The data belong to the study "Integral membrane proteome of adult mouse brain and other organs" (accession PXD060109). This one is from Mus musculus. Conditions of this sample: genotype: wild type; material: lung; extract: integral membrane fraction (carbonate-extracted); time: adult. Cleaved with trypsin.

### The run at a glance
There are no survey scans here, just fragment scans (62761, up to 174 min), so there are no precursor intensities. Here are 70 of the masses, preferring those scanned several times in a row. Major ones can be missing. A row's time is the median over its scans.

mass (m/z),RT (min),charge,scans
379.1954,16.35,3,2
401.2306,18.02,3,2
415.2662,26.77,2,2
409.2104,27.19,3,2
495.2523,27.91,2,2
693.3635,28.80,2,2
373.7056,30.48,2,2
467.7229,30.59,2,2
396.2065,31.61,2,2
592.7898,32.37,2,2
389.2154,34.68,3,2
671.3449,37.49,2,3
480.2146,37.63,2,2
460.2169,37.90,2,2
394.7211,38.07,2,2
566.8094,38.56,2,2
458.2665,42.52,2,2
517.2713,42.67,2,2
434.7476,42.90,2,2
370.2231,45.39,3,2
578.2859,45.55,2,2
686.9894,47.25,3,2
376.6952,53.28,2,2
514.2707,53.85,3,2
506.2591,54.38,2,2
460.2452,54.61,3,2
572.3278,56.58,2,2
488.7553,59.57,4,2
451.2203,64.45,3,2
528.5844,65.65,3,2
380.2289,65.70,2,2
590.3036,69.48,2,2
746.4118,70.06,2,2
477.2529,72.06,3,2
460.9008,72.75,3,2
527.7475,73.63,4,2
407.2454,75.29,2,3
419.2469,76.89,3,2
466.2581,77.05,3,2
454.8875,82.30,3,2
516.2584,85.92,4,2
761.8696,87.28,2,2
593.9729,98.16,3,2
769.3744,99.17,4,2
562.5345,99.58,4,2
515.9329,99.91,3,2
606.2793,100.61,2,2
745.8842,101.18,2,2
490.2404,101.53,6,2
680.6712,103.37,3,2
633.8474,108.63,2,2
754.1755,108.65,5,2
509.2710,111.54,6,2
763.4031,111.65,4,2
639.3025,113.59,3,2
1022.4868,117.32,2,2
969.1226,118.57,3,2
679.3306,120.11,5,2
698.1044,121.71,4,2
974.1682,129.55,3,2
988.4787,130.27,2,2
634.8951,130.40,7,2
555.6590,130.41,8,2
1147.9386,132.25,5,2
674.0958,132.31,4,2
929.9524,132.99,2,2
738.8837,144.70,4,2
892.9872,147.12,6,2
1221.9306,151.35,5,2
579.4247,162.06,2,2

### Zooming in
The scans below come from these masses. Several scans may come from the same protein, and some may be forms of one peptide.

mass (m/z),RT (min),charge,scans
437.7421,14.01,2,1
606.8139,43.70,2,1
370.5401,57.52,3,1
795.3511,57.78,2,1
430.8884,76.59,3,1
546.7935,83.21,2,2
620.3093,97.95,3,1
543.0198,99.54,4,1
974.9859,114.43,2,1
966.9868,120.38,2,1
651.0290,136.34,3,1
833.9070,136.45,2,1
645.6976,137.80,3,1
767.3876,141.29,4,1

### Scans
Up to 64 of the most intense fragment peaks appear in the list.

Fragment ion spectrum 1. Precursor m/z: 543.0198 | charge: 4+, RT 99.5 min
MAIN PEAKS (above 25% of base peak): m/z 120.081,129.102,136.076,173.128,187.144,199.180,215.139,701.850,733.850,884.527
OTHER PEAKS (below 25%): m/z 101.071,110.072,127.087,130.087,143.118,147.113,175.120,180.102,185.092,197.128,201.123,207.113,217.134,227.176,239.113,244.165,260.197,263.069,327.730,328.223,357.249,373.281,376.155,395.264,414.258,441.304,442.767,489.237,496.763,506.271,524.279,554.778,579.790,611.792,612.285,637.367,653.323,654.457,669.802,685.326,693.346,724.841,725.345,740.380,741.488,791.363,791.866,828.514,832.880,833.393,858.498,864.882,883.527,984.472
Suggested sequence: TIILM(ox)DPFDDDLM(ox)KRGEK [secure]
Protein: Long-chain-fatty-acid--CoA ligase 5 (Acsl5, Q8JZR0)
Assigned peaks: Imm-F at 120.081 | y(1)-18 at 129.102 | y(1)-17 at 130.087 | y(1) at 147.113 | a(2) at 187.144 | b(2)-18 at 197.128 | b(2) at 215.139 | b(3) at 328.223 | int(LM(ox)D) at 376.155 | b(4) at 441.304 | int(ILM(ox)D) at 489.237 | y(8)(2+) at 496.763 | y(10)-64(2+) at 579.790 | y(10)(2+) at 611.792 | y(11)-64(2+) at 653.323 | y(11)(2+) at 685.326 | y(12)-64(2+) at 701.850 | y(12)-18(2+) at 724.841 | y(12)-18(2+) iso1 at 725.345 | y(12)(2+) at 733.850 | y(13)(2+) at 791.363 | y(13)(2+) iso1 at 791.866 | y(14)-64(2+) at 832.880 | y(14)(2+) at 864.882

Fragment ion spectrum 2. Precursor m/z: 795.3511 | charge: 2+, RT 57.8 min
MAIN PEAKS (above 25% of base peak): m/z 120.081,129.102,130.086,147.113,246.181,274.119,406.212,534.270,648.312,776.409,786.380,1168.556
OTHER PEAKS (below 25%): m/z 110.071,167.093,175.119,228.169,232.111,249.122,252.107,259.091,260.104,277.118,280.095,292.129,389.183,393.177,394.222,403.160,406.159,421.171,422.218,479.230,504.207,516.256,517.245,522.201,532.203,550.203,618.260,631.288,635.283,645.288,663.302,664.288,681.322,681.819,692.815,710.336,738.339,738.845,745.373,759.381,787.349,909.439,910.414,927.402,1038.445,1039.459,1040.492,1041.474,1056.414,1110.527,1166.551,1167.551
Suggested sequence: GSFEELC(triox)KNQC(cam)VK [probable]
Protein: Long-chain-fatty-acid--CoA ligase 5 (Acsl5, Q8JZR0)
Assigned peaks: Imm-F at 120.081 | y(1)-18 at 129.102 | y(1)-17 at 130.086 | y(1) at 147.113 | y(2)-18 at 228.169 | y(2) at 246.181 | int(FE-28) at 249.122 | int(EE) at 259.091 | b(3)-18 at 274.119 | int(FE) at 277.118 | int(C(triox)K) at 280.095 | b(3) at 292.129 | y(3)-17 at 389.183 | a(4) at 393.177 | b(4)-18 at 403.160 | int(FEE) at 406.159 | y(3) at 406.212 | b(4) at 421.171 | y(4)-18 at 516.256 | y(4)-17 at 517.245 | int(C(triox)KNQ) at 522.201 | b(5)-18 at 532.203 | y(4) at 534.270 | y(5)-17 at 631.288 | b(6)-18 at 645.288 | y(5) at 648.312 | b(6) at 663.302 | y(6)-17 at 759.381 | y(6) at 776.409 | y(7) at 927.402 | y(8) at 1040.492

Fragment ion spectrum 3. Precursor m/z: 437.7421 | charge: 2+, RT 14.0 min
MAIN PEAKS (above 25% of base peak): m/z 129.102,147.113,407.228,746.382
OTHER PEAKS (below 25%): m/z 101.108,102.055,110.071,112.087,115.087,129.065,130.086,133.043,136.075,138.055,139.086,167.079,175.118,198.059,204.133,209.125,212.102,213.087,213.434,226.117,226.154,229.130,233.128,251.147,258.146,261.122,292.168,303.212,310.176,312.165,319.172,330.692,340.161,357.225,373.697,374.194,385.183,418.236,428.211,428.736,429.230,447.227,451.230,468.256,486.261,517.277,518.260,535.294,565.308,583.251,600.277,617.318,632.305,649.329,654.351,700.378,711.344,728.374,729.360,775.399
Suggested sequence: KPNQPYK [secure]
Protein: Long-chain-fatty-acid--CoA ligase 5 (Acsl5, Q8JZR0)
Assigned peaks: a(1) at 101.108 | y(1)-18 at 129.102 | y(1)-17 at 130.086 | Imm-Y at 136.075 | y(1) at 147.113 | b(2)-17 at 209.125 | int(PN) at 212.102 | b(4)-17(2+) at 226.117 | b(2) at 226.154 | int(PY-28) at 233.128 | int(PY) at 261.122 | y(2)-18 at 292.168 | y(2) at 310.176 | int(PNQ) at 340.161 | y(6)(2+) at 373.697 | y(3) at 407.228 | prec-18(2+) at 428.736 | prec-17(2+) at 429.230 | b(4)-17 at 451.230 | b(4) at 468.256 | y(4)-18 at 517.277 | y(4)-17 at 518.260 | b(5) at 565.308 | int(PNQPY) at 600.277 | y(5)-17 at 632.305 | y(5) at 649.329 | a(6) at 700.378 | b(6)-17 at 711.344 | b(6) at 728.374 | y(6)-17 at 729.360 | y(6) at 746.382

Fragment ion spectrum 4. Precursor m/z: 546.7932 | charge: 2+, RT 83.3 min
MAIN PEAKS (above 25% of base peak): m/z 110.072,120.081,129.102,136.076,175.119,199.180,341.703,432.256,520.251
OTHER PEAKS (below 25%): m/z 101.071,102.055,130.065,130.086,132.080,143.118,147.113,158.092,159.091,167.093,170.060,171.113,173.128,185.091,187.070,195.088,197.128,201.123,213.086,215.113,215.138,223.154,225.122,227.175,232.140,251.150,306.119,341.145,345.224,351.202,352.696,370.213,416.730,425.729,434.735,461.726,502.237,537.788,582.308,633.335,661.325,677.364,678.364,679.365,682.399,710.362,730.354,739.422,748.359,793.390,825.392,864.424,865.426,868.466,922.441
Suggested sequence: (pyro)-QLEGHLSLGR [secure]
Protein: Peroxisomal membrane protein 11B (Pex11b, Q9Z210)
Assigned peaks: Imm-Q at 101.071 | Imm-E at 102.055 | Imm-H at 110.072 | int(LG-28) at 143.118 | y(1)-17 at 158.092 | int(GH-28) at 167.093 | int(LG) at 171.113 | int(LS-28) at 173.128 | y(1) at 175.119 | int(EG) at 187.070 | int(GH) at 195.088 | a(2) at 197.128 | int(LS) at 201.123 | y(2)-17 at 215.113 | int(HL-28) at 223.154 | b(2) at 225.122 | y(2) at 232.140 | int(HL) at 251.150 | y(6)(2+) at 341.703 | y(3) at 345.224 | y(7)(2+) at 370.213 | y(8)-18(2+) at 425.729 | y(4) at 432.256 | y(8)(2+) at 434.735 | prec-18(2+) at 537.788 | a(6) at 633.335 | b(6) at 661.325 | y(6) at 682.399 | b(7)-18 at 730.354 | y(7) at 739.422 | b(7) at 748.359 | y(8) at 868.466

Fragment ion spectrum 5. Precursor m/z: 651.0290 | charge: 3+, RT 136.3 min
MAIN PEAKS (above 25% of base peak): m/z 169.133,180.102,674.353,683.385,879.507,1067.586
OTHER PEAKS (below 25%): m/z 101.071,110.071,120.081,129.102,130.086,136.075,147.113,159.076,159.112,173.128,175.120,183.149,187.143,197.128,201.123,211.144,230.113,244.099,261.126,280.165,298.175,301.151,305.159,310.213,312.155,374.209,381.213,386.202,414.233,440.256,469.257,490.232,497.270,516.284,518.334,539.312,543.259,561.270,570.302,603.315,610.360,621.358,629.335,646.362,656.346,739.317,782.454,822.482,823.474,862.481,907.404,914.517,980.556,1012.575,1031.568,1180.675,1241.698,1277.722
Suggested sequence: LM(ox)ITGAAPISTPVLTFFR [secure]
Protein: Long-chain-fatty-acid--CoA ligase 5 (Acsl5, Q8JZR0)
Assigned peaks: Imm-F at 120.081 | int(TG) at 159.076 | int(IS-28) at 173.128 | y(1) at 175.120 | int(PI-28) at 183.149 | b(2)-64 at 197.128 | int(IS) at 201.123 | int(PI) at 211.144 | int(TGA) at 230.113 | b(2) at 261.126 | int(PIS-18) at 280.165 | int(PIS) at 298.175 | int(TGAA) at 301.151 | y(2)-17 at 305.159 | b(3)-64 at 310.213 | b(3) at 374.209 | y(7)(2+) at 440.256 | y(3) at 469.257 | y(4) at 570.302 | b(6) at 603.315 | a(7) at 646.362 | b(7)-18 at 656.346 | b(7) at 674.353 | y(5) at 683.385 | y(6) at 782.454 | y(7)-17 at 862.481 | y(7) at 879.507 | y(8) at 980.556 | y(9) at 1067.586 | y(10) at 1180.675 | y(11) at 1277.722

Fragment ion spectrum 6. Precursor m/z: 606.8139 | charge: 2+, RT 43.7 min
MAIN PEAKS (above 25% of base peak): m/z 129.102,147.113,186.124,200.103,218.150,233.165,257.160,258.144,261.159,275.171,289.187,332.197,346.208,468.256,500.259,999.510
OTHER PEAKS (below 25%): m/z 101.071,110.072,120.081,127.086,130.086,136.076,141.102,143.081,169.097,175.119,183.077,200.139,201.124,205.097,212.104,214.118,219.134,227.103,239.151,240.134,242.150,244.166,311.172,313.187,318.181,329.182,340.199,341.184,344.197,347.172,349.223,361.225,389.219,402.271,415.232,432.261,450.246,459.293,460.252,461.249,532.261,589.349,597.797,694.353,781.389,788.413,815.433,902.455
Suggested sequence: NVPNKQPESSL [secure]
Protein: Proton-coupled zinc antiporter SLC30A1 (Slc30a1, Q60738)
Assigned peaks: Imm-Q at 101.071 | a(2) at 186.124 | y(2)-18 at 201.124 | b(2) at 214.118 | y(2) at 219.134 | b(3) at 311.172 | b(6)(2+) at 341.184 | y(9)(2+) at 500.259 | y(5) at 532.261 | y(7) at 788.413 | y(8) at 902.455 | y(9) at 999.510

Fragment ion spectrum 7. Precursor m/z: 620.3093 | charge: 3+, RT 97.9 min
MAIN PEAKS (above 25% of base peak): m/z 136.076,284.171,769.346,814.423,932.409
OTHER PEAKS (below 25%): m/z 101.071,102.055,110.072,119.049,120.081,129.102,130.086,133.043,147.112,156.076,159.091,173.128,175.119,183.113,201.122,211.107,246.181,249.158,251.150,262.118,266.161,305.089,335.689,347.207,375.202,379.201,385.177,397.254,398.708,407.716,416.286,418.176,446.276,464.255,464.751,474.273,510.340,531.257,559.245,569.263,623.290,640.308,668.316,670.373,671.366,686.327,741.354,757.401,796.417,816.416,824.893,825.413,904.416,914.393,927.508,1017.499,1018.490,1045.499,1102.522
Suggested sequence: (pyro)-QVSDRAEYLGSC(cam)LLHK [secure]
Protein: Long-chain-fatty-acid--CoA ligase 5 (Acsl5, Q8JZR0)
Assigned peaks: Imm-Q at 101.071 | Imm-E at 102.055 | Imm-H at 110.072 | y(1)-18 at 129.102 | y(1)-17 at 130.086 | Imm-C(cam) at 133.043 | Imm-Y at 136.076 | y(1) at 147.112 | a(2) at 183.113 | b(2) at 211.107 | int(LH) at 251.150 | y(2)-18 at 266.161 | y(2) at 284.171 | int(GSC(cam)) at 305.089 | y(5)(2+) at 335.689 | y(6)(2+) at 379.201 | b(7)(2+) at 385.177 | y(3) at 397.254 | y(7)-18(2+) at 398.708 | y(7)(2+) at 407.716 | int(LGSC(cam)) at 418.176 | y(8)(2+) at 464.255 | y(4) at 510.340 | b(5) at 569.263 | b(6) at 640.308 | y(5) at 670.373 | a(7) at 741.354 | y(6) at 757.401 | b(7) at 769.346 | y(7)-18 at 796.417 | y(7) at 814.423 | a(8) at 904.416 | b(8)-18 at 914.393 | y(8) at 927.508 | b(8) at 932.409 | a(9) at 1017.499 | b(9) at 1045.499 | b(10) at 1102.522

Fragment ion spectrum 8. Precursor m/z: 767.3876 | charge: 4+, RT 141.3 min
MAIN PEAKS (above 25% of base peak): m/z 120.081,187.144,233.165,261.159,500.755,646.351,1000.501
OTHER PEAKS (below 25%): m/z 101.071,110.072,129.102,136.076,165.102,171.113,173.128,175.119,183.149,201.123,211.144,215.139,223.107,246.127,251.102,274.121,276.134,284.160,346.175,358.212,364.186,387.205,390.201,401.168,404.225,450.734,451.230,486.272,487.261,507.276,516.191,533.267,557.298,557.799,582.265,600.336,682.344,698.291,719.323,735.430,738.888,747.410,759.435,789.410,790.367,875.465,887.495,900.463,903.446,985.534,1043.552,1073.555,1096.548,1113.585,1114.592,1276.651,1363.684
Suggested sequence: FLEPIFQPTSDDVTISYLPLAHMFER [secure]
Protein: Long-chain-fatty-acid--CoA ligase 5 (Acsl5, Q8JZR0)
Assigned peaks: Imm-Q at 101.071 | Imm-H at 110.072 | Imm-F at 120.081 | Imm-Y at 136.076 | int(VT-28) at 173.128 | y(1) at 175.119 | int(PI-28) at 183.149 | int(TI-28) at 187.144 | int(VT) at 201.123 | int(PI) at 211.144 | int(TI) at 215.139 | int(SY-28) at 223.107 | a(2) at 233.165 | int(SY) at 251.102 | b(2) at 261.159 | int(FQ) at 276.134 | int(ISY-18) at 346.175 | int(PIF) at 358.212 | int(ISY) at 364.186 | b(3) at 390.201 | int(PTSD) at 401.168 | y(3) at 451.230 | int(PIFQ) at 486.272 | b(4) at 487.261 | y(8)(2+) at 500.755 | int(PTSDD) at 516.191 | y(9)(2+) at 557.298 | y(4) at 582.265 | b(5) at 600.336 | y(11)(2+) at 682.344 | y(5) at 719.323 | y(12)(2+) at 738.888 | b(6) at 747.410 | y(13)(2+) at 789.410 | y(6) at 790.367 | b(7) at 875.465 | y(7) at 903.446 | y(8) at 1000.501 | b(9) at 1073.555 | y(19)(2+) at 1096.548 | y(9) at 1113.585 | y(10) at 1276.651 | y(11) at 1363.684

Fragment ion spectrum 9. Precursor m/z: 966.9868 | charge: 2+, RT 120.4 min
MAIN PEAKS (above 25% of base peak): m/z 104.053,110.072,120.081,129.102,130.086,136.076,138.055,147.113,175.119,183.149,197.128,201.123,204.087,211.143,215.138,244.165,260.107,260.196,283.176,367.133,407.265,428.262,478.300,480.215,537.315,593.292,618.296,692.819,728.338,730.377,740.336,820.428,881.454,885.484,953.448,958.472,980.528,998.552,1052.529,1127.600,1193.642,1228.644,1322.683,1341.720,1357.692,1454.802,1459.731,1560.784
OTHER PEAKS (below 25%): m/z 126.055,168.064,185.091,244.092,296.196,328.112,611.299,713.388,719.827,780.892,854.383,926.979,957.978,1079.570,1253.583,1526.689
Suggested sequence: GAMLTHENVVSNMAAFLK [secure]
Protein: Long-chain-fatty-acid--CoA ligase 5 (Acsl5, Q8JZR0)
Assigned peaks: Imm-M at 104.053 | Imm-H at 110.072 | Imm-F at 120.081 | y(1)-18 at 129.102 | y(1)-17 at 130.086 | y(1) at 147.113 | int(LT-18) at 197.128 | int(LT) at 215.138 | int(EN) at 244.092 | b(3) at 260.107 | y(2) at 260.196 | y(3) at 407.265 | y(4) at 478.300 | b(6)-18 at 593.292 | b(6) at 611.299 | b(12)-18(2+) at 618.296 | b(13)(2+) at 692.819 | b(14)-17(2+) at 719.827 | b(14)(2+) at 728.338 | y(13)(2+) at 730.377 | b(7) at 740.336 | y(14)(2+) at 780.892 | b(8) at 854.383 | y(8) at 881.454 | b(9) at 953.448 | prec-18(2+) at 957.978 | prec-17(2+) at 958.472 | y(9) at 980.528 | b(10) at 1052.529 | y(11) at 1193.642 | b(12) at 1253.583 | y(12) at 1322.683 | y(13) at 1459.731 | b(15) at 1526.689 | y(14) at 1560.784

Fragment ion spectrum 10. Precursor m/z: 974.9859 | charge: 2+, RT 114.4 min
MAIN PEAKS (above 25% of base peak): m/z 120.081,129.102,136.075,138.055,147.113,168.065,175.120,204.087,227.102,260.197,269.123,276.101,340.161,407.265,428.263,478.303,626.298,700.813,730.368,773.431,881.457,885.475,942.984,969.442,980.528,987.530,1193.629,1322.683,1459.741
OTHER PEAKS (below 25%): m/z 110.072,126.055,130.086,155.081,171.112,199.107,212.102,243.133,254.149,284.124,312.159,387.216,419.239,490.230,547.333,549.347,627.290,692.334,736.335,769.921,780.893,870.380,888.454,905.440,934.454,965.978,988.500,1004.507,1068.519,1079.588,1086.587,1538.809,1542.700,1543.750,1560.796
Compared with scan 9, the neutral mass is about 16.00 Da heavier. Shared peaks include that scan's y(8), y(9), y(11), y(12), y(13), y(13)(2+), y(14) and y(14)(2+). Moved by the same mass: that scan's b(3) to 276.101, b(6) to 627.290, b(8) to 870.380, b(9) to 969.442, b(10) to 1068.519.
Suggested sequence: GAM(ox)LTHENVVSNMAAFLK [secure]
Protein: Long-chain-fatty-acid--CoA ligase 5 (Acsl5, Q8JZR0)
Assigned peaks: Imm-H at 110.072 | Imm-F at 120.081 | y(1)-18 at 129.102 | y(1)-17 at 130.086 | y(1) at 147.113 | b(3)-64 at 212.102 | y(2) at 260.197 | b(3) at 276.101 | y(3) at 407.265 | y(4) at 478.303 | b(5) at 490.230 | y(5) at 549.347 | b(12)-18(2+) at 626.298 | b(6) at 627.290 | b(7)-64 at 692.334 | b(13)(2+) at 700.813 | y(13)(2+) at 730.368 | b(14)(2+) at 736.335 | y(14)(2+) at 780.893 | b(8) at 870.380 | y(8) at 881.457 | prec-64(2+) at 942.984 | prec-18(2+) at 965.978 | b(9) at 969.442 | y(9) at 980.528 | b(10) at 1068.519 | y(10) at 1079.588 | y(11) at 1193.629 | y(12) at 1322.683 | y(13) at 1459.741 | b(15) at 1542.700 | y(14)-17 at 1543.750 | y(14) at 1560.796

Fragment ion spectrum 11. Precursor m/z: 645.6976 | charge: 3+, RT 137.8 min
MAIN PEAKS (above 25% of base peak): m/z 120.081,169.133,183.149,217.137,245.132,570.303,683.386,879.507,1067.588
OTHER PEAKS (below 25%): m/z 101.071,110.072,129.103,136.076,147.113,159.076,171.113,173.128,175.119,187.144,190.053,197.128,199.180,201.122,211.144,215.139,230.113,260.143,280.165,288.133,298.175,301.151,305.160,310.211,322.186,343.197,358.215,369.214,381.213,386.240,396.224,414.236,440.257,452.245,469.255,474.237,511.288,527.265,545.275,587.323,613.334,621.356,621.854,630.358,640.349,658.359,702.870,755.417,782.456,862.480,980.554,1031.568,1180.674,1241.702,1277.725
Relative to scan 5, this peptide measures about 15.99 Da lighter. The peaks in common include that scan's y(5), y(6), y(7), y(7)(2+), y(8), y(9), y(10) and y(11). Shifted by that mass: scan 5's b(2) to 245.132, b(3) to 358.215, b(6) to 587.323, b(7) to 658.359.
Suggested sequence: LMITGAAPISTPVLTFFR [secure]
Protein: Long-chain-fatty-acid--CoA ligase 5 (Acsl5, Q8JZR0)
Assigned peaks: Imm-F at 120.081 | int(TG) at 159.076 | int(PV-28) at 169.133 | int(IS-28) at 173.128 | y(1) at 175.119 | int(PI-28) at 183.149 | int(IT-28) at 187.144 | int(PV) at 197.128 | int(IS) at 201.122 | int(PI) at 211.144 | int(IT) at 215.139 | a(2) at 217.137 | int(TGA) at 230.113 | b(2) at 245.132 | int(PIS-18) at 280.165 | int(PIS) at 298.175 | int(TGAA) at 301.151 | y(2)-17 at 305.160 | int(PVL) at 310.211 | y(2) at 322.186 | int(ITGA) at 343.197 | b(3) at 358.215 | int(APIS) at 369.214 | y(7)(2+) at 440.257 | y(3) at 469.255 | y(4) at 570.303 | b(6) at 587.323 | y(11)-18(2+) at 630.358 | b(7)-18 at 640.349 | b(7) at 658.359 | y(5) at 683.386 | b(8) at 755.417 | y(6) at 782.456 | y(7)-17 at 862.480 | y(7) at 879.507 | y(8) at 980.554 | y(9) at 1067.588 | y(10) at 1180.674 | y(11) at 1277.725

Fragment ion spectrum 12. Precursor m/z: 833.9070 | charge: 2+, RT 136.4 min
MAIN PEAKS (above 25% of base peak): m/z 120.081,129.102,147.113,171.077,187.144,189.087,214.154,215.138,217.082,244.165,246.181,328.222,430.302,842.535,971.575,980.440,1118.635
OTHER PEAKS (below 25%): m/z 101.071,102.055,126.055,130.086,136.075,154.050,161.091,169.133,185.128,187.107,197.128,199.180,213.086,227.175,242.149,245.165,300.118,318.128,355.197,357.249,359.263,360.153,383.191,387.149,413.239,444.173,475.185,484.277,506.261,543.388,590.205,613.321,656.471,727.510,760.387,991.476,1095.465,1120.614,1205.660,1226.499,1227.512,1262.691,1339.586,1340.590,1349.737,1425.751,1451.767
Relative to scan 1, the neutral mass is about 502.25 Da lighter. Shared peaks include scan 1's b(2), b(3) and y(1).
Suggested sequence: TIILMDPFDDDLMK [secure]
Protein: Long-chain-fatty-acid--CoA ligase 5 (Acsl5, Q8JZR0)
Assigned peaks: Imm-F at 120.081 | y(1)-18 at 129.102 | y(1)-17 at 130.086 | y(1) at 147.113 | a(2) at 187.144 | b(2)-18 at 197.128 | b(2) at 215.138 | b(3) at 328.222 | int(DPF) at 360.153 | int(DPFD) at 475.185 | y(4) at 506.261 | int(PFDDD) at 590.205 | y(8) at 980.440 | y(9) at 1095.465 | y(10) at 1226.499 | y(10) iso1 at 1227.512 | y(11) at 1339.586 | y(11) iso1 at 1340.590
Probably co-isolated: SETSGSFEDALLAIVK/2 at m/z 833.93, with b(2) at 217.082 | y(2) at 246.181 | b(3) at 318.128 | y(3) at 359.263 | y(4) at 430.302 | y(5) at 543.388 | y(6) at 656.471 | y(7) at 727.510 | y(8) at 842.535 | y(9) at 971.575 | y(10) at 1118.635 | y(12) at 1262.691 | y(13) at 1349.737

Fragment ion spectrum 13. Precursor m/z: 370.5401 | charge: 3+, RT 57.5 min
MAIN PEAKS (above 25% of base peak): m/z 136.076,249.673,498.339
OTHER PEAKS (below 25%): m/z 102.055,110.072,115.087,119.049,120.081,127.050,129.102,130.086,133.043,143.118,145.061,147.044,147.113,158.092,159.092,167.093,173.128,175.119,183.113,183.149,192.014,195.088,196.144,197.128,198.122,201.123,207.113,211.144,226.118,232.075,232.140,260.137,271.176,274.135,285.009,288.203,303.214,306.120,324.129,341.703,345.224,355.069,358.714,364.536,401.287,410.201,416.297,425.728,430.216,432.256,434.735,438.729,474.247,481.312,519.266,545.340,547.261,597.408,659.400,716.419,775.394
Relative to scan 4, this peptide measures about 17.03 Da heavier. The peaks in common include that scan's y(1), y(2), y(3), y(4), y(6)(2+) and y(8)(2+).
Suggested sequence: QLEGHLSLGR [secure]
Protein: Peroxisomal membrane protein 11B (Pex11b, Q9Z210)
Assigned peaks: Imm-E at 102.055 | Imm-H at 110.072 | y(1)-17 at 158.092 | y(1) at 175.119 | y(2) at 232.140 | b(5)-18(2+) at 274.135 | y(6)(2+) at 341.703 | y(3) at 345.224 | prec-18(3+) at 364.536 | b(4)-18 at 410.201 | y(8)-18(2+) at 425.728 | y(4) at 432.256 | y(8)(2+) at 434.735 | y(5) at 545.340 | b(5)-18 at 547.261

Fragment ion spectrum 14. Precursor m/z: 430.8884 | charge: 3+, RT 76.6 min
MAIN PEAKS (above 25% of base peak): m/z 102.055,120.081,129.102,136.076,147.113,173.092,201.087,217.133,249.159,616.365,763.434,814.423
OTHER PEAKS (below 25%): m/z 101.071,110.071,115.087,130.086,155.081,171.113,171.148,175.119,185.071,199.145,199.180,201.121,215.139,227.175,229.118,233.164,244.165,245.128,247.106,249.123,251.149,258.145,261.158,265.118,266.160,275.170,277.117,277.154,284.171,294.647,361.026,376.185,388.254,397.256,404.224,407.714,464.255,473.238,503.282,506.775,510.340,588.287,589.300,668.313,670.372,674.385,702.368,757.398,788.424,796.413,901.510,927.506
Relative to scan 7, the neutral mass is about 568.26 Da lighter. Recurring here: scan 7's y(3), y(4), y(5), y(6), y(7), y(7)(2+), y(8) and y(8)(2+). Moved by the same mass: that scan's b(7) to 201.087 (b(2) here).
Suggested sequence: AEYLGSC(cam)LLHK [secure]
Protein: Long-chain-fatty-acid--CoA ligase 5 (Acsl5, Q8JZR0)
Assigned peaks: Imm-E at 102.055 | Imm-H at 110.071 | y(1)-18 at 129.102 | y(1)-17 at 130.086 | Imm-Y at 136.076 | y(1) at 147.113 | a(2) at 173.092 | b(2) at 201.087 | int(LGS) at 258.145 | y(2)-18 at 266.160 | y(2) at 284.171 | y(3) at 397.256 | y(7)(2+) at 407.714 | y(8)(2+) at 464.255 | y(4) at 510.340 | y(5) at 670.372 | y(6) at 757.398 | y(7)-18 at 796.413 | y(7) at 814.423 | y(8) at 927.506

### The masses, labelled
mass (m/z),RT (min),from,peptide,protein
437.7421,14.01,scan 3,KPNQPYK,Acsl5
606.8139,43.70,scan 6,NVPNKQPESSL,Slc30a1
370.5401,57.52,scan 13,QLEGHLSLGR,Pex11b
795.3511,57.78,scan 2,GSFEELC(triox)KNQC(cam)VK,Acsl5
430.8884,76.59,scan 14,AEYLGSC(cam)LLHK,Acsl5
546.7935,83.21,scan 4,(pyro)-QLEGHLSLGR,Pex11b
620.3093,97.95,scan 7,(pyro)-QVSDRAEYLGSC(cam)LLHK,Acsl5
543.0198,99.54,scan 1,TIILM(ox)DPFDDDLM(ox)KRGEK,Acsl5
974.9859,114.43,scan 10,GAM(ox)LTHENVVSNMAAFLK,Acsl5
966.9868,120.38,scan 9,GAMLTHENVVSNMAAFLK,Acsl5
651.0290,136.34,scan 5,LM(ox)ITGAAPISTPVLTFFR,Acsl5
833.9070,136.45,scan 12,TIILMDPFDDDLMK,Acsl5
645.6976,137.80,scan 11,LMITGAAPISTPVLTFFR,Acsl5
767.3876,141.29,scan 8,FLEPIFQPTSDDVTISYLPLAHMFER,Acsl5

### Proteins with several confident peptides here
- Scans 1, 2, 3, 5, 7, 8, 9, 10, 11, 12 and 14: 9 peptides of Long-chain-fatty-acid--CoA ligase 5 (Acsl5, Q8JZR0). These scans cover residues 98-104, 110-125, 208-225, 270-313, 415-432 and 604-616 of its 683 residues.